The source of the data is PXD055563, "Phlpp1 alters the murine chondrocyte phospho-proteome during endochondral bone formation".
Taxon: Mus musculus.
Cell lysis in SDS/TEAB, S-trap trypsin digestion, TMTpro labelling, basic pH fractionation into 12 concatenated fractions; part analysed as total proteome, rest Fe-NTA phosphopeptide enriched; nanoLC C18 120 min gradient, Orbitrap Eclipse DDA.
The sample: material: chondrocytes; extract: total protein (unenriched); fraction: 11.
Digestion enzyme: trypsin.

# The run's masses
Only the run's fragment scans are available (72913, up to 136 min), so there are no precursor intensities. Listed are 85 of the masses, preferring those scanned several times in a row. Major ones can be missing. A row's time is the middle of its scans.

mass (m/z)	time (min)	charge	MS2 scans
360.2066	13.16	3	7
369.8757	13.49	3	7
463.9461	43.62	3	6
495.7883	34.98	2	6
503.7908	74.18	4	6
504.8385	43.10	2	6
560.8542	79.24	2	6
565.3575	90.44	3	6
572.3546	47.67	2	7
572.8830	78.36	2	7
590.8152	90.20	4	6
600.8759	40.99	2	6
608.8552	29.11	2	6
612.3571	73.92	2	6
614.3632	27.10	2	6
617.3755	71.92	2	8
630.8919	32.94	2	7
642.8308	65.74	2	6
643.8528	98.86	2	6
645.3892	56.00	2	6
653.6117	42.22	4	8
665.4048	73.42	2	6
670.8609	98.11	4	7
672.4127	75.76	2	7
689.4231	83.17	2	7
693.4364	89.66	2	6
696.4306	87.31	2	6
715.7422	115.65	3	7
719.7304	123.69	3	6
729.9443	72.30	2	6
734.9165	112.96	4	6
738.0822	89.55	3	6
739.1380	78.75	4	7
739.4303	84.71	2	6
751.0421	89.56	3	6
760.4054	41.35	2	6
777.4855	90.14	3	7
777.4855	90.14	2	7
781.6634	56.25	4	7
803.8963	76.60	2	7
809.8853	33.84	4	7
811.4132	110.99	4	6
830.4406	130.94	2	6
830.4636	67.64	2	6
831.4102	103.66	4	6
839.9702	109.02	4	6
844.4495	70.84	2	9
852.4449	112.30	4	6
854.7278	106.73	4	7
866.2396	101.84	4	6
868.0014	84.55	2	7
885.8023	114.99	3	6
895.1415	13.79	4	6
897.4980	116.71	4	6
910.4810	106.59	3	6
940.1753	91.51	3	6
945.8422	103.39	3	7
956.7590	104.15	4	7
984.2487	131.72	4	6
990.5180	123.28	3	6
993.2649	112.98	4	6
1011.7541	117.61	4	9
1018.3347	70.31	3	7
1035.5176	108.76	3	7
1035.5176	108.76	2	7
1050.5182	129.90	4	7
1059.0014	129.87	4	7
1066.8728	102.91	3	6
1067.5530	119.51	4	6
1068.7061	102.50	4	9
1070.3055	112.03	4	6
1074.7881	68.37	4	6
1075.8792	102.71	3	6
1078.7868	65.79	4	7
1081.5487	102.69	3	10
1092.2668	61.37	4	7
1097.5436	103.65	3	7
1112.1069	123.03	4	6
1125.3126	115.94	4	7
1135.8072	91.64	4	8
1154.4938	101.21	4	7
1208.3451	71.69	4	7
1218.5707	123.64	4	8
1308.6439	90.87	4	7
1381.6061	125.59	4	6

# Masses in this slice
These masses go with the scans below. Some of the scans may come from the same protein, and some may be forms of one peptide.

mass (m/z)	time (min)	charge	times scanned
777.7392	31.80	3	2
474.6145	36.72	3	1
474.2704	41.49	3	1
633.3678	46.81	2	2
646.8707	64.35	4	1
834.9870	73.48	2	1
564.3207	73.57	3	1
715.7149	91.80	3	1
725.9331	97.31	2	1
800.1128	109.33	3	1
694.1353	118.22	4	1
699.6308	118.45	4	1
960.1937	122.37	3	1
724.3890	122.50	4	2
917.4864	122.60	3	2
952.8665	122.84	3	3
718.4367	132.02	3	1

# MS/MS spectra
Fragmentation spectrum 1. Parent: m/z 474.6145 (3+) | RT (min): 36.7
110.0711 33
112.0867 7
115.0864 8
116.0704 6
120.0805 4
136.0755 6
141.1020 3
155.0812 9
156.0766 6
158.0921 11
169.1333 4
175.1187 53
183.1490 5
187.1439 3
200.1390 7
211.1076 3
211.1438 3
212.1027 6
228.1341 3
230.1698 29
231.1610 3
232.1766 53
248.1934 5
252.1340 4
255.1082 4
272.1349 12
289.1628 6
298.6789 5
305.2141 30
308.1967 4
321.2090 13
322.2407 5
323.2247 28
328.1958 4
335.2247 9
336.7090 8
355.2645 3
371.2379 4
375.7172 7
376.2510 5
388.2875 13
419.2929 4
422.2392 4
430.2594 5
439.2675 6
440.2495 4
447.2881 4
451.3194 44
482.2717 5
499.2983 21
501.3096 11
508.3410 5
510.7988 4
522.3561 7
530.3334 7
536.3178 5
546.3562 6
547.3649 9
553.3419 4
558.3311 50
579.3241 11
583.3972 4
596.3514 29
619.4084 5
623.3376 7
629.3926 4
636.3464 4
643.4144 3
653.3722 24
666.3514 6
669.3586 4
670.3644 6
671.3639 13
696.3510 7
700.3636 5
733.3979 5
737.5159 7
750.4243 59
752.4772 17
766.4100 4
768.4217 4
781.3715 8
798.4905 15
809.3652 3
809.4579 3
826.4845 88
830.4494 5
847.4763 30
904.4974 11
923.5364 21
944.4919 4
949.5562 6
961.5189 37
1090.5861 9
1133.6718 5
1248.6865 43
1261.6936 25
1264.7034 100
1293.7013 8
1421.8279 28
Peaks accounted for:
imm(R-NH3): 112.0867
internal GP: 155.0812
y1-NH3: 158.0921
y1: 175.1187
internal PI-CO: 183.1490
internal IN-CO: 200.1390
internal PI: 211.1438
internal GGP: 212.1027
internal IN: 228.1341
b1^2: 231.1610
internal GPP: 252.1340
y2-NH3: 272.1349
y2: 289.1628
y5^2: 298.6789
whole tag: 305.2141
internal PPI: 308.1967
b4-NH3^2: 328.1958
b4^2: 336.7090
y7^2: 375.7172
internal PPIN: 422.2392
y4-NH3: 482.2717
y4: 499.2983
b2-NH3: 501.3096
b8^2: 510.7988
a3: 547.3649
b3-NH3: 558.3311
y5-NH3: 579.3241
y5: 596.3514
y6-NH3: 636.3464
y6: 653.3722
y7-NH3: 733.3979
y7: 750.4243
a6: 798.4905
b6-NH3: 809.4579
b6: 826.4845
y8-NH3: 830.4494
y8: 847.4763
y9: 904.4974
b7: 923.5364
y10-NH3: 944.4919
y10: 961.5189
b9: 1133.6718
parent: 1421.8279
Proposed peptides:
1. [TMTpro]-RGGPPGPPINR, probability 0.99

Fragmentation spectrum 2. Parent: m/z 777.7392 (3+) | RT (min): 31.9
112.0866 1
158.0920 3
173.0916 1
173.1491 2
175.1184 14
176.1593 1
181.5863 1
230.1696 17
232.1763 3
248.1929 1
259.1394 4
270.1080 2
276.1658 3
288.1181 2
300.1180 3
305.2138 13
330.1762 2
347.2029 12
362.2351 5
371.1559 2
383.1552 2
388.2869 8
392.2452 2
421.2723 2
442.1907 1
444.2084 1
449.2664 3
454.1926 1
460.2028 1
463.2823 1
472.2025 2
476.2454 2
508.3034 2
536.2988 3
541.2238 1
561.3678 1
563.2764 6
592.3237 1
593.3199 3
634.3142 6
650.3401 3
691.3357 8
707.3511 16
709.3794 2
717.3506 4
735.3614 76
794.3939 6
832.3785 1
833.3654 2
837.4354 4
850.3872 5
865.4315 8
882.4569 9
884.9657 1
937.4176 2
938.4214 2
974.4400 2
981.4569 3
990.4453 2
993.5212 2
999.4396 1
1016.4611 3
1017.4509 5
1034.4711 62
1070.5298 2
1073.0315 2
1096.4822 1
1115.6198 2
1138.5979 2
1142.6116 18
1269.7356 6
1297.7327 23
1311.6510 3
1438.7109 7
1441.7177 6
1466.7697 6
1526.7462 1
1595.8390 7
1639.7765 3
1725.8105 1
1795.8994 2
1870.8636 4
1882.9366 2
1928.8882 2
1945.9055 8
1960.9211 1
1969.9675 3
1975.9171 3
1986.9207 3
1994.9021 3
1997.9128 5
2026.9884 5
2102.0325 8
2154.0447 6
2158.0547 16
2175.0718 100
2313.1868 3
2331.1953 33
Peaks accounted for:
imm(R-NH3): 112.0866
y1-NH3: 158.0920
internal TA: 173.0916
y1: 175.1184
y2-NH3: 259.1394
internal DTA-H2O: 270.1080
y2: 276.1658
internal DTA: 288.1181
internal PSD: 300.1180
whole tag: 305.2138
y3-NH3: 330.1762
y3: 347.2029
b1: 362.2351
a2: 421.2723
b2: 449.2664
internal PSDTA: 472.2025
y4: 476.2454
a3: 508.3034
b3: 536.2988
internal GAK[TMTpro]: 561.3678
y5: 563.2764
b4: 593.3199
y6: 634.3142
b5: 650.3401
y7-H2O: 717.3506
y7: 735.3614
b7: 794.3939
y8-H2O: 832.3785
y8-NH3: 833.3654
a8: 837.4354
y8: 850.3872
b8: 865.4315
b14^2: 884.9657
y9: 937.4176
y9 13C: 938.4214
y10-H2O: 1016.4611
y10-NH3: 1017.4509
y10: 1034.4711
b18-NH3^2: 1070.5298
a9: 1269.7356
b9: 1297.7327
y11: 1466.7697
y16: 1795.8994
y17: 1882.9366
y18: 1969.9675
parent: 2331.1953
Proposed peptides:
1. [TMTpro]-GSSGGSGAK[TMTpro]PSDTASEATR, probability 0.99

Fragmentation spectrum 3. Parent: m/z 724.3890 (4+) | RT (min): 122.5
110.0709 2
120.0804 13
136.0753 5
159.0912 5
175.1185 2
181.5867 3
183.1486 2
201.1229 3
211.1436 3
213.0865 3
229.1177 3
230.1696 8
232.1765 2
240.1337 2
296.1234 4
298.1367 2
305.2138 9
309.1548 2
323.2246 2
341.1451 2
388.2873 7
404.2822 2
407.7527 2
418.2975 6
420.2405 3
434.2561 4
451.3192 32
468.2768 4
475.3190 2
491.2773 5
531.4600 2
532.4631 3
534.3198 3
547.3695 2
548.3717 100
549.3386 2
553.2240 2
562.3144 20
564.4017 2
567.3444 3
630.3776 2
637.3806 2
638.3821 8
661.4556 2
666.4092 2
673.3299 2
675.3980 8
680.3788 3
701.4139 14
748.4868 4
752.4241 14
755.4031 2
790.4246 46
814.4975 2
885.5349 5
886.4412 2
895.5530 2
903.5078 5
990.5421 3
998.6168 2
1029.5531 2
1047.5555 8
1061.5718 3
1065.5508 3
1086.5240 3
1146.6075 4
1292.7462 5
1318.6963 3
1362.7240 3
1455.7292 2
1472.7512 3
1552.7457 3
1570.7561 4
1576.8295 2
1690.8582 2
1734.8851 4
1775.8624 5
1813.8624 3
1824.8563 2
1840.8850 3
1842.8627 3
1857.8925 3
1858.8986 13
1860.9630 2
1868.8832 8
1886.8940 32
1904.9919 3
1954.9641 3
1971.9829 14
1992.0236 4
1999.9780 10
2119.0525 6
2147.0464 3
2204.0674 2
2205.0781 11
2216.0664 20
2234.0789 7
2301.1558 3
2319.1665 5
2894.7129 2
Peaks accounted for:
imm(F): 120.0804
internal IP-CO: 183.1486
internal LS: 201.1229
internal IP: 211.1436
internal LD: 229.1177
whole tag: 305.2138
b1: 434.2561
y1: 451.3192
b2: 491.2773
a3: 534.3198
y2: 548.3717
b3: 562.3144
y3: 661.4556
b4: 675.3980
y4: 748.4868
b5: 790.4246
y5: 895.5530
b6: 903.5078
b7: 990.5421
b8-H2O: 1029.5531
b8: 1047.5555
b13-H2O: 1552.7457
b13: 1570.7561
y11: 1576.8295
y13: 1734.8851
a16: 1858.8986
b16-H2O: 1868.8832
b16: 1886.8940
y15: 1904.9919
a17: 1971.9829
y16: 1992.0236
b17: 1999.9780
a18: 2119.0525
b18: 2147.0464
b19-H2O: 2216.0664
b19: 2234.0789
Proposed peptides:
1. [TMTpro]-EGALDLSGLSAVDTSQLFSIPK[TMTpro] + a calcium ion in place of two protons (+37.947 Da) (site open), probability 0.90

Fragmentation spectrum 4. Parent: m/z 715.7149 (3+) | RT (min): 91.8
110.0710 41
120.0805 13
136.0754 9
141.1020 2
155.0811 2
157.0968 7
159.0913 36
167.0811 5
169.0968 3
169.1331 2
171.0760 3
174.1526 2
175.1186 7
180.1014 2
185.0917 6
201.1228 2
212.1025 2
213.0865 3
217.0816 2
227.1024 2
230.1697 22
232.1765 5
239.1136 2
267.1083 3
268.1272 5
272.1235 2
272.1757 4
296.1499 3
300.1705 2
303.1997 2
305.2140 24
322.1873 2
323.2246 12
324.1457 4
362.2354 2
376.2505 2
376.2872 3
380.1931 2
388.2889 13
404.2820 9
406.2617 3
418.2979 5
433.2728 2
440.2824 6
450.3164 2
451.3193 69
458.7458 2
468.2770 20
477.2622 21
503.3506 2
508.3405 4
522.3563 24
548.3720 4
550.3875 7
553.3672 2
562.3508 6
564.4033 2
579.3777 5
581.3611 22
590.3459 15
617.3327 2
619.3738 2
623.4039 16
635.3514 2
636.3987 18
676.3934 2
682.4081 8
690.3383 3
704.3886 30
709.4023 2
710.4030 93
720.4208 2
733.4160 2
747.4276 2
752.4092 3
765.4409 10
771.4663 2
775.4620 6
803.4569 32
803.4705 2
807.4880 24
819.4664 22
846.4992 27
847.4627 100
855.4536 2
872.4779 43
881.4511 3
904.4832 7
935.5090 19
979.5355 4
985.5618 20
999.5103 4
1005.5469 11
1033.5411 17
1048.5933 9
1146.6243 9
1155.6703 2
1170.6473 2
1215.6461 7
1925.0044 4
Peaks accounted for:
imm(H): 110.0710
imm(Y): 136.0754
imm(W): 159.0913
internal LS: 201.1228
internal EH-CO: 239.1136
internal EH: 267.1083
internal WL-CO: 272.1757
internal HW-CO: 296.1499
internal WL: 300.1705
whole tag: 305.2140
internal HW: 324.1457
internal LEH: 380.1931
a1: 440.2824
y1: 451.3193
b1: 468.2770
a2: 553.3672
y2-NH3: 562.3508
y2: 579.3777
b2: 581.3611
b7^2: 617.3327
y3-NH3: 619.3738
y3: 636.3987
a3: 682.4081
b3: 710.4030
y4-H2O: 747.4276
y4: 765.4409
a4: 819.4664
b4: 847.4627
y6-CH4SO: 935.5090
y6: 999.5103
a5: 1005.5469
b5: 1033.5411
y7-CH4SO: 1048.5933
b6: 1146.6243
b7-H2O: 1215.6461
Proposed peptides:
1. [TMTpro]-YLEHWLSM[Oxidation]EGQK[TMTpro], probability 0.99

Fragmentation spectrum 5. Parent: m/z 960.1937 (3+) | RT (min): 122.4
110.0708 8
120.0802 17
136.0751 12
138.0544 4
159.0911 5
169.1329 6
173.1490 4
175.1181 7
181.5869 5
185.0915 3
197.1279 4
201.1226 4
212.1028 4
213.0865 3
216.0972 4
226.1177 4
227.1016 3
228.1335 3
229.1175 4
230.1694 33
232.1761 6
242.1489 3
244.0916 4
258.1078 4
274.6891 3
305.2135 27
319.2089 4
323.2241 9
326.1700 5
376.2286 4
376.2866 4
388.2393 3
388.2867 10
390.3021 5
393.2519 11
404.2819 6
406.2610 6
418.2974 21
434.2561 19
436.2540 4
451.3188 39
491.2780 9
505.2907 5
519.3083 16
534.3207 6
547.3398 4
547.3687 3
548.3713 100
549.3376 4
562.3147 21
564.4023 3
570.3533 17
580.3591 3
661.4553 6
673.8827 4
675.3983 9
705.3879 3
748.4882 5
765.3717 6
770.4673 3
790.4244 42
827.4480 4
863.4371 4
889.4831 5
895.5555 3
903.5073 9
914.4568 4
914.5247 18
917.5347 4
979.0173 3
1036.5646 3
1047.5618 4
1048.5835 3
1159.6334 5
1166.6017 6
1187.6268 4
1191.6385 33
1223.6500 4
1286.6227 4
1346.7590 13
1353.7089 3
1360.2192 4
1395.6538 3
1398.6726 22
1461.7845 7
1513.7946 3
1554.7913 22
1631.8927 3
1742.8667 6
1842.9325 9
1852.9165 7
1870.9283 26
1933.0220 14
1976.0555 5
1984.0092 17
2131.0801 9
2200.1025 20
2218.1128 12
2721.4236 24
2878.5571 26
Against scan 3, this peptide measures about 15.97 Da lighter. Shared peaks include that scan's b5, b6, b8, y1, y2, y3, y4 and y5. Moved by the same mass: that scan's b13 to 1554.7913, b16 to 1870.9283, b17 to 1984.0092, b18 to 2131.0801, b19 to 2218.1128.
Peaks accounted for:
imm(F): 120.0802
internal LS: 201.1226
internal SQ: 216.0972
internal LD: 229.1175
internal QL: 242.1489
y2^2: 274.6891
whole tag: 305.2135
a1: 406.2610
b1: 434.2561
y1: 451.3188
b2: 491.2780
a3: 534.3207
y2: 548.3713
b3: 562.3147
y3: 661.4553
b4: 675.3983
y4: 748.4882
b5: 790.4244
y5: 895.5555
b6: 903.5073
y17-NH3^2: 1036.5646
b8: 1047.5618
y10: 1461.7845
b13: 1554.7913
y12: 1631.8927
b15: 1742.8667
a16: 1842.9325
b16-H2O: 1852.9165
b16: 1870.9283
y16: 1976.0555
b17: 1984.0092
b18: 2131.0801
b19-H2O: 2200.1025
b19: 2218.1128
parent: 2878.5571
Proposed peptides:
1. [TMTpro]-EGALDLSGLSAVDTSQLFSIPK[TMTpro] plus a sodium ion in place of a proton (+21.982 Da), site not determined, probability 0.90

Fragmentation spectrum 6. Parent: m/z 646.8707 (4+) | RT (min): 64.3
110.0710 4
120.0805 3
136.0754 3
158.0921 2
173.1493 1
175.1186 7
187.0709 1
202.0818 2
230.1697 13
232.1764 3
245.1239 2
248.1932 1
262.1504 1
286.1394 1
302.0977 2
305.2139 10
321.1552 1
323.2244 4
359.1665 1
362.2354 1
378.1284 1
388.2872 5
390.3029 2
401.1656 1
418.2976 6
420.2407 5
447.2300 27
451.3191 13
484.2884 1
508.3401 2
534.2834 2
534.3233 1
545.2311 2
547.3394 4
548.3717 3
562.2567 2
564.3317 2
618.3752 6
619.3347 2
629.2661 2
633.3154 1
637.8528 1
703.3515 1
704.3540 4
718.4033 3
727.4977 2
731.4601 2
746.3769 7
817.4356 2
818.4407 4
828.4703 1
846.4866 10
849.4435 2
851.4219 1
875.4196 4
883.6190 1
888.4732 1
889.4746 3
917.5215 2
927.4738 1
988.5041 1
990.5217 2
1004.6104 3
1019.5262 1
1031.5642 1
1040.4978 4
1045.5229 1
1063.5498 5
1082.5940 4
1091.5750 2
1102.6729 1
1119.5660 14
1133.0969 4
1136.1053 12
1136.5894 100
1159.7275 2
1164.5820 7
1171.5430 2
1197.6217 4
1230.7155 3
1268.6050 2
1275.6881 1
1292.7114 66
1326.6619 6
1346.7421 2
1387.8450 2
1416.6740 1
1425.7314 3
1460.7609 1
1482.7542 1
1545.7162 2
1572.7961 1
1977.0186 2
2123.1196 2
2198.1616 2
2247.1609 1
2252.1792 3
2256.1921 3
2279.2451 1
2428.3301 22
Peaks accounted for:
imm(F): 120.0805
whole tag: 305.2139
b1: 420.2407
y1: 451.3191
b3^2: 484.2884
b9^2: 851.4219
y2: 883.6190
b4: 1082.5940
y4: 1159.7275
b5: 1197.6217
b6: 1326.6619
y6: 1387.8450
b7: 1425.7314
b8: 1572.7961
Proposed peptides:
1. [TMTpro]-DK[TMTpro]DDDEVFEK[TMTpro]K[TMTpro], probability 0.90
Looks chimeric with: [TMTpro]-LEALDANSR, 2+, precursor 646.86. Ions: y1 175.1186, y2 262.1504, y4 447.2300, b2 547.3394, y5 562.2567, b3 618.3752, b4 731.4601, y7 746.3769, b5 846.4866, y8 875.4196, b6 917.5215, b7 1031.5642

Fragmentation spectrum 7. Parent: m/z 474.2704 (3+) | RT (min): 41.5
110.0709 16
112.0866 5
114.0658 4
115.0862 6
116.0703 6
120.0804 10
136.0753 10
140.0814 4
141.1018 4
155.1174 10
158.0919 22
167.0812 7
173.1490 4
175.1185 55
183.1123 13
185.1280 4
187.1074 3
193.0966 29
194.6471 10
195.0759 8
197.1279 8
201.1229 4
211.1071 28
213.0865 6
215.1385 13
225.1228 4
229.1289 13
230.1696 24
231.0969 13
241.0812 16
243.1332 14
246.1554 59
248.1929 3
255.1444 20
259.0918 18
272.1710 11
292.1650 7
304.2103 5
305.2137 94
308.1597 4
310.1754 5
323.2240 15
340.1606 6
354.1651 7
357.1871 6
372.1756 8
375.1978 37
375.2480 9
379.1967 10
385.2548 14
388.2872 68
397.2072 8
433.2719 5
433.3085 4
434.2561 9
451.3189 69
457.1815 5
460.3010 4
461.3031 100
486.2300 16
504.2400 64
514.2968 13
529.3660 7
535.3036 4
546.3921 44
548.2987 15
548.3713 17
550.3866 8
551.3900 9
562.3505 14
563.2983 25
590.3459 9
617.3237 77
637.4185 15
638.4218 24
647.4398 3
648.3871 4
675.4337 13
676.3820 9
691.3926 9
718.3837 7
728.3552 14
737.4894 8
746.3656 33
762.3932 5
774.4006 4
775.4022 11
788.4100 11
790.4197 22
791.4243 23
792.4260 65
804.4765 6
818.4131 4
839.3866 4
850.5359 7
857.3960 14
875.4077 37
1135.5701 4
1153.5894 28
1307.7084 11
Peaks accounted for:
imm(R-NH3): 112.0866
y1-NH3: 158.0919
y1: 175.1185
y2-NH3: 229.1289
y2: 246.1554
whole tag: 305.2137
internal EEL-H2O: 354.1651
y3-H2O: 357.1871
internal EEL: 372.1756
y3: 375.1978
y4-H2O: 486.2300
y4: 504.2400
b2-NH3: 529.3660
b2: 546.3921
y5: 617.3237
a3: 647.4398
b3: 675.4337
internal K[TMTpro]EE: 691.3926
y6-H2O: 728.3552
y6: 746.3656
b4: 804.4765
y7-H2O: 857.3960
y7: 875.4077
y8: 1307.7084
Proposed peptides:
1. LK[TMTpro]EELEEAR, probability 0.99

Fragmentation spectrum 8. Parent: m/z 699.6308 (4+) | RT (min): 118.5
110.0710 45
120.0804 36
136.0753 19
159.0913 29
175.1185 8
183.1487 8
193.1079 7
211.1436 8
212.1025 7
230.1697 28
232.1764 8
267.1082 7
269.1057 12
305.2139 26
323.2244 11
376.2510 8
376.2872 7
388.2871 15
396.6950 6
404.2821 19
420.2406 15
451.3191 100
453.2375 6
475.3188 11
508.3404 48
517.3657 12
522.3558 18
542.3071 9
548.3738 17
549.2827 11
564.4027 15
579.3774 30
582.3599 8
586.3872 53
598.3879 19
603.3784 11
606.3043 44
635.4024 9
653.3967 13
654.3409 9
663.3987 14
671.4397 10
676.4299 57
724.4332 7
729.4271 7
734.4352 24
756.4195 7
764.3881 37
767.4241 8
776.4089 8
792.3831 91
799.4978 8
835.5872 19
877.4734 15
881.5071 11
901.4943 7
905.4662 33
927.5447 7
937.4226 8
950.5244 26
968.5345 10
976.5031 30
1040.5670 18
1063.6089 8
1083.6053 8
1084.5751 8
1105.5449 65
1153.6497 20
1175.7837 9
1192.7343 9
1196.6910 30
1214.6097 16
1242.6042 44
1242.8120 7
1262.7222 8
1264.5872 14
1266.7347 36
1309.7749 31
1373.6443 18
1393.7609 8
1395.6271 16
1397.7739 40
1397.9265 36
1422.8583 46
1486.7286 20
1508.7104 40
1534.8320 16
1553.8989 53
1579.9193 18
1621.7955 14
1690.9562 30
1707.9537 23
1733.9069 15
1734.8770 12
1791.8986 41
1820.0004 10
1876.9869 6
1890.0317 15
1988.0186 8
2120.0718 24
Peaks accounted for: nothing assigned
Proposed peptides: not identified

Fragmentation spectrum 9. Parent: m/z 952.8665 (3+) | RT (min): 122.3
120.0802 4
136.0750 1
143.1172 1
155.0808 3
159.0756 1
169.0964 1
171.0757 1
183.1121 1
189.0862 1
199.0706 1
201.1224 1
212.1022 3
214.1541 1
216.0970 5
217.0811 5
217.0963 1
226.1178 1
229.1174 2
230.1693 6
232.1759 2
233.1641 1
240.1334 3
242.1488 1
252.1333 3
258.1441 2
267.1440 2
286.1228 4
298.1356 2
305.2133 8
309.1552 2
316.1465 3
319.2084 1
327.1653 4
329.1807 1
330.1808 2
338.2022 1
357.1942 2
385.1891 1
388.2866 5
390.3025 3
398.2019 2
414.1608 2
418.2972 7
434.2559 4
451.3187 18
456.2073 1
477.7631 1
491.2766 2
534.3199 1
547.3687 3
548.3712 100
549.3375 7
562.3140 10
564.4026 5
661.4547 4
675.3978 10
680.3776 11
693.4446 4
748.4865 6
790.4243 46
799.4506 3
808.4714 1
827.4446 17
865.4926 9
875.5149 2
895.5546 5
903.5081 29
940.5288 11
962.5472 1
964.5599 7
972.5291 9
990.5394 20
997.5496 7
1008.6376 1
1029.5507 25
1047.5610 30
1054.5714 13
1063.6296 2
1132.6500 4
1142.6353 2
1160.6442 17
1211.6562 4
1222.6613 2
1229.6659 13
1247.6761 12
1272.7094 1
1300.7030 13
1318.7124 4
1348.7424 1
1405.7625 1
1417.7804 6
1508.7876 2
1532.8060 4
Relative to scan 5, the neutral mass is about 21.98 Da lighter. The peaks in common include scan 5's b5, b6, b8, y1, y2, y3, y4 and y5. Moved by the same mass: scan 5's b13 to 1532.8060.
Peaks accounted for:
imm(F): 120.0802
internal SA: 159.0756
internal TS-H2O: 171.0757
internal LS-H2O: 183.1121
internal TS: 189.0862
internal DT-H2O: 199.0706
internal LS: 201.1224
internal QL-CO: 214.1541
internal SQ: 216.0970
internal DT: 217.0811
internal LD: 229.1174
internal LSG-H2O: 240.1334
internal QL: 242.1488
internal LSG: 258.1441
whole tag: 305.2133
internal DLS: 316.1465
internal SQL: 329.1807
b1: 434.2559
y1: 451.3187
b2: 491.2766
a3: 534.3199
y2: 548.3712
b3: 562.3140
y3: 661.4547
b4: 675.3978
y4: 748.4865
b5: 790.4243
a6: 875.5149
y5: 895.5546
b6: 903.5081
a7: 962.5472
b7-H2O: 972.5291
b7: 990.5394
y6: 1008.6376
b8-H2O: 1029.5507
b8: 1047.5610
a9: 1132.6500
b9-H2O: 1142.6353
b9: 1160.6442
b10-H2O: 1229.6659
b10: 1247.6761
b11-H2O: 1300.7030
b11: 1318.7124
b12: 1417.7804
b13: 1532.8060
Proposed peptides:
1. [TMTpro]-EGALDLSGLSAVDTSQLFSIPK[TMTpro], probability 0.99

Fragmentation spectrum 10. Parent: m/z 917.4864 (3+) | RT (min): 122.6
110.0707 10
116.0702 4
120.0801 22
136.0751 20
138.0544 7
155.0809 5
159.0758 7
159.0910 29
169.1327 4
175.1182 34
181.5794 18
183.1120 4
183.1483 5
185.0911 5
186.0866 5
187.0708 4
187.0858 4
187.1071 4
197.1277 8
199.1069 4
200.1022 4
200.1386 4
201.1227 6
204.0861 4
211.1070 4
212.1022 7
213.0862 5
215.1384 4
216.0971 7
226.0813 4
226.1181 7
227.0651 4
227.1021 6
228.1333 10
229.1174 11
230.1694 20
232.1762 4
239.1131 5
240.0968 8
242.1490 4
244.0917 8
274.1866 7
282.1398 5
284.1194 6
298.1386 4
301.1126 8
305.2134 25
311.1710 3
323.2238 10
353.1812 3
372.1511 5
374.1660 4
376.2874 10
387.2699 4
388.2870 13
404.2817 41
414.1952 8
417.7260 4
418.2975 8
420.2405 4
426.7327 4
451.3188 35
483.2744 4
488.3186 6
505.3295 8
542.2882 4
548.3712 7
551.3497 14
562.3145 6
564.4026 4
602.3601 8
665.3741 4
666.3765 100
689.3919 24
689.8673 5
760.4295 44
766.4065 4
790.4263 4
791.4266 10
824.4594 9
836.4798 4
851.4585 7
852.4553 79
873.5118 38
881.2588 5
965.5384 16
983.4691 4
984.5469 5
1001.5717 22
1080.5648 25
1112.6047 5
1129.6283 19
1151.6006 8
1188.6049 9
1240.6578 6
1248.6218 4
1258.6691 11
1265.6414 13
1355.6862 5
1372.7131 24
Peaks accounted for:
imm(F): 120.0801
internal AS: 159.0758
imm(W): 159.0910
y1: 175.1182
internal AN: 186.0866
internal DA: 187.0708
internal TL-H2O: 197.1277
internal NL-CO: 200.1386
internal ID-CO: 201.1227
internal TL: 215.1384
internal NT: 216.0971
internal NE-H2O: 226.0813
internal NL: 228.1333
internal ID: 229.1174
internal QI: 242.1490
internal NE: 244.0917
y2: 274.1866
internal DAN: 301.1126
whole tag: 305.2134
internal NEQ: 372.1511
internal ASNT: 374.1660
a1: 376.2874
y3: 387.2699
b1: 404.2817
internal IDAN: 414.1952
y4: 488.3186
b2: 551.3497
y5: 602.3601
b3: 666.3765
y6: 689.3919
y7: 760.4295
a4: 824.4594
b4: 852.4553
y8: 873.5118
b5: 965.5384
y9-NH3: 984.5469
y9: 1001.5717
b6: 1080.5648
y10-NH3: 1112.6047
y10: 1129.6283
b7: 1151.6006
y11-H2O: 1240.6578
b8-NH3: 1248.6218
y11: 1258.6691
b8: 1265.6414
y12-NH3: 1355.6862
y12: 1372.7131
Proposed peptides:
1. [TMTpro]-VFDWIDANLNEQQIASNTLVR, probability 0.99

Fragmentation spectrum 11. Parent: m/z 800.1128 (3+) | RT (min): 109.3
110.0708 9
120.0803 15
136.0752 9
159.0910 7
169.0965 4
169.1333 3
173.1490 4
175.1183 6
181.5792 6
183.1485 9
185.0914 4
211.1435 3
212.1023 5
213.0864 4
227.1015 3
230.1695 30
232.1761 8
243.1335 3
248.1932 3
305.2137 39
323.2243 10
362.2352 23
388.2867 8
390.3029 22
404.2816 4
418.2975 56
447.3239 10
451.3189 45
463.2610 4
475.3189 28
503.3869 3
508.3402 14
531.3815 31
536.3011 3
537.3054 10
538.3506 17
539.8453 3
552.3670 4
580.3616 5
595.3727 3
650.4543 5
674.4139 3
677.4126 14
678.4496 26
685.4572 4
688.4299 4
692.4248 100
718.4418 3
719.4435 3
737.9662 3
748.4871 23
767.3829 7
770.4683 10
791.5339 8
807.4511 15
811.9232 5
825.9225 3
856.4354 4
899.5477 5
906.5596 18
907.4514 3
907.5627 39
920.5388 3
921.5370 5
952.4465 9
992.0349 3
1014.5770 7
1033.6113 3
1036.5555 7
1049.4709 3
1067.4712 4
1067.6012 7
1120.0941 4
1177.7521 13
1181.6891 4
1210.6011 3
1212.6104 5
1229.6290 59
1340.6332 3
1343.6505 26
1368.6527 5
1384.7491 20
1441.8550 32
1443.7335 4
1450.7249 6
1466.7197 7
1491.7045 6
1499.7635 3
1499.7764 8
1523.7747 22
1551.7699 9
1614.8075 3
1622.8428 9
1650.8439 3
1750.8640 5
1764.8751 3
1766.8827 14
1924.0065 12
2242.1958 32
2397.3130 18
Peaks accounted for:
imm(W): 159.0910
whole tag: 305.2137
b1: 362.2352
a2: 447.3239
y1: 451.3189
b2: 475.3189
y2: 538.3506
b4: 685.4572
y4: 748.4871
b6: 899.5477
b7: 1036.5555
b11: 1450.7249
y11: 1499.7764
a12: 1523.7747
b12: 1551.7699
y12: 1614.8075
a13: 1622.8428
b13: 1650.8439
y15: 1924.0065
Proposed peptides:
1. [TMTpro]-GLPLVDDGGWNTVPISK[TMTpro] with a sodium ion in place of a proton (+21.982 Da); the site is not settled, probability 0.90

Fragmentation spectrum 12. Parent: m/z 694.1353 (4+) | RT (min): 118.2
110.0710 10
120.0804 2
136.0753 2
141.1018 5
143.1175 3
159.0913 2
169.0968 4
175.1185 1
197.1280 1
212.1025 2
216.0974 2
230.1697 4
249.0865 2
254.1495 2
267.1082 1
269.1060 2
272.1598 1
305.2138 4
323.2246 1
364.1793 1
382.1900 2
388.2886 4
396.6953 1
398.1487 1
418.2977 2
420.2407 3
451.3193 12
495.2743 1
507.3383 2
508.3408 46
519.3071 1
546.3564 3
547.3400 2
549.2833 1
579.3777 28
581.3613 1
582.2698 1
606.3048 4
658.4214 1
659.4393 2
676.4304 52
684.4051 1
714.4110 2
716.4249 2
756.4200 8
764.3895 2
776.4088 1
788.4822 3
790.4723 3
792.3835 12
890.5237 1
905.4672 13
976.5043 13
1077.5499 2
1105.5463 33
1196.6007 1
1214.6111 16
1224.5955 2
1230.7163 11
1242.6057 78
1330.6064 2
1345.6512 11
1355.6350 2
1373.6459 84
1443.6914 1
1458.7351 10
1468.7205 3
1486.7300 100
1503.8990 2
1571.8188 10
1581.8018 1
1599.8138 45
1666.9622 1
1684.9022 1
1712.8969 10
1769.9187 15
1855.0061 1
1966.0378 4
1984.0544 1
Peaks accounted for:
imm(H): 110.0710
internal PA-CO: 141.1018
imm(W): 159.0913
internal PA: 169.0968
internal NP: 212.1025
internal TN: 216.0974
internal GIT-H2O: 254.1495
internal EH: 267.1082
internal HM: 269.1060
internal GIT: 272.1598
whole tag: 305.2138
internal HML: 382.1900
internal EHM: 398.1487
b1: 420.2407
y1: 451.3193
internal HMLI: 495.2743
y2: 508.3408
b2: 549.2833
y3: 579.3777
b3: 606.3048
y4-H2O: 658.4214
y4: 676.4304
a4: 764.3895
y5: 790.4723
b4: 792.3835
b5: 905.4672
b6: 976.5043
a7: 1077.5499
b7: 1105.5463
a8: 1214.6111
b8-H2O: 1224.5955
b8: 1242.6057
a9: 1345.6512
b9-H2O: 1355.6350
b9: 1373.6459
a10: 1458.7351
b10-H2O: 1468.7205
b10: 1486.7300
a11: 1571.8188
b11-H2O: 1581.8018
b11: 1599.8138
a12: 1684.9022
b12: 1712.8969
b13: 1769.9187
b15-H2O: 1966.0378
b15: 1984.0544
Proposed peptides:
1. [TMTpro]-DEGWLAEHMLILGITNPAGK[TMTpro], probability 0.99

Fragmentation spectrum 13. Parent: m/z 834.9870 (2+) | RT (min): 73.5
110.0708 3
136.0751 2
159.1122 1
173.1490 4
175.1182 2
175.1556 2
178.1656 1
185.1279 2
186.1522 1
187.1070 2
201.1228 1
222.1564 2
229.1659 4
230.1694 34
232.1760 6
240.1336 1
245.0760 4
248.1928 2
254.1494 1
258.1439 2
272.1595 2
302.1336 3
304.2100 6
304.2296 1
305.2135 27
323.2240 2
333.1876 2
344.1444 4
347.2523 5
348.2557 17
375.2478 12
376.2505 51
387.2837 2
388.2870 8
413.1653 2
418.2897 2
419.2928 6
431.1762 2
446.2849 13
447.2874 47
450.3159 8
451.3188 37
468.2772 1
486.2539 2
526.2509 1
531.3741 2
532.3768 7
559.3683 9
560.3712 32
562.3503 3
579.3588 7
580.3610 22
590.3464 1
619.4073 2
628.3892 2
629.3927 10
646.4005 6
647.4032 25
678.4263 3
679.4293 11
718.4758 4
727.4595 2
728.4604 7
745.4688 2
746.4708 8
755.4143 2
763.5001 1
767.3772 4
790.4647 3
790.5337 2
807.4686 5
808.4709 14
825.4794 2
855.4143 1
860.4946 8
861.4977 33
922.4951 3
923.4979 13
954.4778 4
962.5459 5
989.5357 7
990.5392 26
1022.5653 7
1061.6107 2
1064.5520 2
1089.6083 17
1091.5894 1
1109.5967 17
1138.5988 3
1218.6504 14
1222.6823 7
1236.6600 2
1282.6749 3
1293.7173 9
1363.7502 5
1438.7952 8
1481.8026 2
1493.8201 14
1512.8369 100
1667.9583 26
Peaks accounted for:
internal SV-CO: 159.1122
internal AL: 185.1279
internal SV: 187.1070
internal LS: 201.1228
internal DE: 245.0760
internal ALS-H2O: 254.1494
internal ALS: 272.1595
internal SVD: 302.1336
whole tag: 305.2135
internal VDE: 344.1444
a1: 348.2557
b1: 376.2505
a2: 419.2928
internal SVDE: 431.1762
b2: 447.2874
y1: 451.3188
a3: 532.3768
b3: 560.3712
y2-H2O: 562.3503
y2: 580.3610
a4: 619.4073
b4-H2O: 629.3927
b4: 647.4032
y3: 679.4293
a5: 718.4758
b5-H2O: 728.4604
b5: 746.4708
y4-H2O: 790.4647
y4: 808.4709
b6: 861.4977
y5: 923.4979
a7: 962.5459
b7: 990.5392
y6: 1022.5653
a8: 1061.6107
b8: 1089.6083
y7-H2O: 1091.5894
y7: 1109.5967
b9: 1218.6504
y8: 1222.6823
y9: 1293.7173
Proposed peptides:
1. [TMTpro]-AALSVDEVEK[TMTpro], probability 0.99

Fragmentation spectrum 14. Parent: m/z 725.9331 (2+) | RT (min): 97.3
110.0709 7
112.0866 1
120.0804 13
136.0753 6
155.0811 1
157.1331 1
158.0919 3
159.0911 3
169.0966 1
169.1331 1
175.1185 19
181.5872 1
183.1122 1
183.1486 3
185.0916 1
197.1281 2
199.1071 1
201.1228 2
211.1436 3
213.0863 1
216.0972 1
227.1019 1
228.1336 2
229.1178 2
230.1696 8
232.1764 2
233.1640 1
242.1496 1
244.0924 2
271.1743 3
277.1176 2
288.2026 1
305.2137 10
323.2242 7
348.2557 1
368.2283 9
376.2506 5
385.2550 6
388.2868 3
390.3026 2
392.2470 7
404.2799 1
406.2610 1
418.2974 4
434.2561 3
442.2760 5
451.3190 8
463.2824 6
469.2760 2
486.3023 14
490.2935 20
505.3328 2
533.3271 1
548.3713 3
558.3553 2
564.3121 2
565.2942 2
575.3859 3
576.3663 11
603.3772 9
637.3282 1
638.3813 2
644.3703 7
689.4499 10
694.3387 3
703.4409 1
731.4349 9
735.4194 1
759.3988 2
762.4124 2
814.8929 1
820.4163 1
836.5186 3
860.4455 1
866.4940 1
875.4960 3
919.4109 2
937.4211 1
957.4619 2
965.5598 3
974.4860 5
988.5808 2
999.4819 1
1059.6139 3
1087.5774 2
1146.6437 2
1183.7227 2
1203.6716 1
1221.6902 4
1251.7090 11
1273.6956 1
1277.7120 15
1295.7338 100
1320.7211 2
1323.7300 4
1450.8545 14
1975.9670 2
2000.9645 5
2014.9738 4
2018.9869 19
Peaks accounted for:
imm(R-NH3): 112.0866
imm(F): 120.0804
y1-NH3: 158.0919
y1: 175.1185
y2-NH3: 271.1743
y2: 288.2026
whole tag: 305.2137
y3-NH3: 368.2283
y3: 385.2550
b1: 392.2470
b2: 463.2824
y4-NH3: 469.2760
y4: 486.3023
a3: 548.3713
b3-H2O: 558.3553
b3: 576.3663
b4: 689.4499
y6: 762.4124
b5: 836.5186
y7: 875.4960
b6: 965.5598
y8: 988.5808
y9: 1059.6139
parent: 1450.8545
Proposed peptides:
1. [TMTpro]-SAIIFETPLR, probability 0.99

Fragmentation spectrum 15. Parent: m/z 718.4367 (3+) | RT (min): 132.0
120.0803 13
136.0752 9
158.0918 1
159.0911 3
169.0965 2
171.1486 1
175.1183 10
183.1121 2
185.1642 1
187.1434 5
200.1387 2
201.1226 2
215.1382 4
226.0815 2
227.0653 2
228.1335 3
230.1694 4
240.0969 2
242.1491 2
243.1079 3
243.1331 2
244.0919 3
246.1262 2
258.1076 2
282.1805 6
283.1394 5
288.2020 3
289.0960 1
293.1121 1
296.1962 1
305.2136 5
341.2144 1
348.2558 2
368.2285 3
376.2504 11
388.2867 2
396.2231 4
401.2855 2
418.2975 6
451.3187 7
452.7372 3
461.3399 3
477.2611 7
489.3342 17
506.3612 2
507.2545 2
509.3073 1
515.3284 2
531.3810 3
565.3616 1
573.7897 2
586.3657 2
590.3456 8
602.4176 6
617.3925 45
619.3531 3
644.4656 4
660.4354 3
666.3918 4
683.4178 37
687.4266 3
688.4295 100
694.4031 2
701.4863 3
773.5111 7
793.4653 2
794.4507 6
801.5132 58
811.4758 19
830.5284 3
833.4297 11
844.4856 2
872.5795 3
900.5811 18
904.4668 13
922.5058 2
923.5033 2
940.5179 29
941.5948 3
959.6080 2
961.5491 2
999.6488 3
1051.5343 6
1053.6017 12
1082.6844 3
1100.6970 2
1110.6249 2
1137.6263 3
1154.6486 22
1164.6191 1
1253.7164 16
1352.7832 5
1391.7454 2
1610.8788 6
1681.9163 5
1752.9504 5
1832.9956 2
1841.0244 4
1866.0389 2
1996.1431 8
Peaks accounted for:
y1-NH3: 158.0918
internal PA: 169.0965
y1: 175.1183
internal VT-H2O: 183.1121
internal TL-CO: 187.1434
internal NL-CO: 200.1387
internal VT: 201.1226
internal TL: 215.1382
internal NL: 228.1335
internal EQ-H2O: 240.0969
internal LQ: 242.1491
internal LE: 243.1331
internal EQ: 258.1076
internal PAN: 283.1394
y2: 288.2020
whole tag: 305.2136
internal NLL: 341.2144
a1: 348.2558
b1: 376.2504
internal PANL: 396.2231
y3: 401.2855
a2: 461.3399
b2: 489.3342
internal PANLL: 509.3073
y4: 515.3284
y5: 586.3657
b3: 617.3925
a4: 660.4354
y6-NH3: 666.3918
y6: 683.4178
b4: 688.4295
y7-NH3: 794.4507
b5: 801.5132
y7: 811.4758
b6: 900.5811
y8-H2O: 922.5058
y8: 940.5179
b7: 999.6488
y9: 1053.6017
b8-H2O: 1082.6844
b8: 1100.6970
y10-NH3: 1137.6263
y10: 1154.6486
y11: 1253.7164
y12: 1352.7832
Proposed peptides:
1. [TMTpro]-ALQALVVTLEQPANLLR, probability 0.99

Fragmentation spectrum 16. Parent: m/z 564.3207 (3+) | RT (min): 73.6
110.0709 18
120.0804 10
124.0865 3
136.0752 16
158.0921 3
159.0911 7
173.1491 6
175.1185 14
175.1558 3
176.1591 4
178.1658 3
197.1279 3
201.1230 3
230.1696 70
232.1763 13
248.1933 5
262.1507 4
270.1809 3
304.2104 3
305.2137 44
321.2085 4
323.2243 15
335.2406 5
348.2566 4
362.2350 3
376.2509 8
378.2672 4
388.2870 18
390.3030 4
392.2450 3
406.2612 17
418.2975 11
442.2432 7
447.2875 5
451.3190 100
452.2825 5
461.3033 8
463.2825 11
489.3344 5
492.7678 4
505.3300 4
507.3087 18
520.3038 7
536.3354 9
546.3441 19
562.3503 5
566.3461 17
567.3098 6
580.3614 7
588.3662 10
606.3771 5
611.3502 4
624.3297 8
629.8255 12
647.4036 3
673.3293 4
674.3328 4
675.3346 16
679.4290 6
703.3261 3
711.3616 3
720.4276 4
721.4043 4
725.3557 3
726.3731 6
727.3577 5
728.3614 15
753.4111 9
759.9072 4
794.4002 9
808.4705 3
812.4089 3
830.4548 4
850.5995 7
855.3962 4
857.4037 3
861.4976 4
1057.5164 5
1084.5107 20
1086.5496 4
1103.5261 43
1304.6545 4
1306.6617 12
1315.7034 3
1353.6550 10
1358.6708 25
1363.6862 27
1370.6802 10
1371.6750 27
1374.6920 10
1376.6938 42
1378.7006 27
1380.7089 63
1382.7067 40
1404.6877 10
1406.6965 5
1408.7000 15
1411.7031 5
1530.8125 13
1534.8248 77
Peaks accounted for:
whole tag: 305.2137
a1: 348.2566
b1: 376.2509
b2: 447.2875
y1: 451.3190
y2-H2O: 562.3503
y2: 580.3614
b4: 647.4036
y3: 679.4290
y4: 808.4705
y9: 1315.7034
Proposed peptides:
1. [TMTpro]-AALSVDEVEK[TMTpro], carrying a sodium ion in place of a proton (+21.982 Da) at an undetermined site, probability 0.40
2. another sequence or form, probability 0.60

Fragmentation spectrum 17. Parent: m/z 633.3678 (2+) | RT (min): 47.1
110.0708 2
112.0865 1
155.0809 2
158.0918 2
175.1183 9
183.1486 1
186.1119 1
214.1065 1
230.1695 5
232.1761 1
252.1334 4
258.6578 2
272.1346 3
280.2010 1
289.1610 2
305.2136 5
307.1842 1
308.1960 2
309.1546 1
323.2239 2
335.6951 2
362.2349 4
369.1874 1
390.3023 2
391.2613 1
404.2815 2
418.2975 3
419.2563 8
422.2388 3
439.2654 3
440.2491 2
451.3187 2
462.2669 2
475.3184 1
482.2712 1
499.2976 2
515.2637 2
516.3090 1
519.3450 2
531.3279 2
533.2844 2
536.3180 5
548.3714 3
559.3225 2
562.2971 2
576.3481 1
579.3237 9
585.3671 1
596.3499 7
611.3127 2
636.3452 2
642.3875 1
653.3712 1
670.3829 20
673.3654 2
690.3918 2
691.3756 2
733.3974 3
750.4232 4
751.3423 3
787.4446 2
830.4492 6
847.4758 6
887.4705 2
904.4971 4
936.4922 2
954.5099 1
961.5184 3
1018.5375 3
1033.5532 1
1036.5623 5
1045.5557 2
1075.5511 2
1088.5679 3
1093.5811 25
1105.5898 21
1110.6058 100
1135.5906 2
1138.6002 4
Against scan 1, the neutral mass is about 156.10 Da lighter. The peaks in common include that scan's y1, y2, y4, y5, y6, y7, y8 and y9. Moved by the same mass: that scan's b6 to 670.3829 (b5 here).
Peaks accounted for:
imm(R-NH3): 112.0865
y1-NH3: 158.0918
y1: 175.1183
internal GPP: 252.1334
y2-NH3: 272.1346
y2: 289.1610
whole tag: 305.2136
internal PPI: 308.1960
internal GPPG: 309.1546
b1: 362.2349
a2: 391.2613
b2: 419.2563
internal PPIN: 422.2388
internal PGPPI: 462.2669
y4-NH3: 482.2712
y4: 499.2976
b3: 516.3090
internal PPGPPI: 559.3225
y5-NH3: 579.3237
y5: 596.3499
y6-NH3: 636.3452
a5: 642.3875
y6: 653.3712
b5: 670.3829
y7-NH3: 733.3974
y7: 750.4232
y8-NH3: 830.4492
y8: 847.4758
y9-NH3: 887.4705
y9: 904.4971
Proposed peptides:
1. [TMTpro]-GGPPGPPINR, probability 0.99

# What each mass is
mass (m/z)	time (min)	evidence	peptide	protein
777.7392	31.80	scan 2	[TMTpro]-GSSGGSGAK[TMTpro]PSDTASEATR	Eif4g1
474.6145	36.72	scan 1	[TMTpro]-RGGPPGPPINR	Eif4g1
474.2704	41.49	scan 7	LK[TMTpro]EELEEAR	Eif4g1
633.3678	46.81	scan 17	[TMTpro]-GGPPGPPINR	Eif4g1
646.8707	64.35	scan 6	[TMTpro]-DK[TMTpro]DDDEVFEK[TMTpro]K[TMTpro]	Eif4g1
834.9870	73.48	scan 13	[TMTpro]-AALSVDEVEK[TMTpro]	Eif4g1
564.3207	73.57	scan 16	[TMTpro]-AALSVDEVEK[TMTpro] with a sodium ion in place of a proton (+21.982 Da) (unlocalised) (only a guess)	Eif4g1, if the peptide is right
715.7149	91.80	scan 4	[TMTpro]-YLEHWLSM[Oxidation]EGQK[TMTpro]	Pck2
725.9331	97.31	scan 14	[TMTpro]-SAIIFETPLR	Eif4g1
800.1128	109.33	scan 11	[TMTpro]-GLPLVDDGGWNTVPISK[TMTpro] and a sodium ion in place of a proton (+21.982 Da), position not fixed by the fragments	Eif4g1
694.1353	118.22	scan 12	[TMTpro]-DEGWLAEHMLILGITNPAGK[TMTpro]	Pck2
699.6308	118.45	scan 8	unknown	-
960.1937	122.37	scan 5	[TMTpro]-EGALDLSGLSAVDTSQLFSIPK[TMTpro] + a sodium ion in place of a proton (+21.982 Da) (site open)	Pck2
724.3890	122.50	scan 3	[TMTpro]-EGALDLSGLSAVDTSQLFSIPK[TMTpro] + a calcium ion in place of two protons (+37.947 Da) (site open)	Pck2
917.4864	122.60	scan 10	[TMTpro]-VFDWIDANLNEQQIASNTLVR	Eif4g1
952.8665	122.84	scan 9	[TMTpro]-EGALDLSGLSAVDTSQLFSIPK[TMTpro]	Pck2
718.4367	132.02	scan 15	[TMTpro]-ALQALVVTLEQPANLLR	Eif4g1

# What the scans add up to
- Scans 1, 2, 6, 7, 10, 11, 13, 14, 15 and 17: 10 peptides of Eukaryotic translation initiation factor 4 gamma 1 (Eif4g1, Q6NZJ6). These scans cover residues 858-868, 884-892, 1036-1063, 1100-1118, 1235-1244, 1460-1480, 1489-1498 and 1527-1543 of its 1600 residues. Scan 16 may belong here too.
- Scans 3, 4, 5, 9 and 12: 3 peptides of Phosphoenolpyruvate carboxykinase [GTP], mitochondrial (Pck2, Q8BH04). These scans cover residues 275-294, 511-522 and 579-600 of its 640 residues.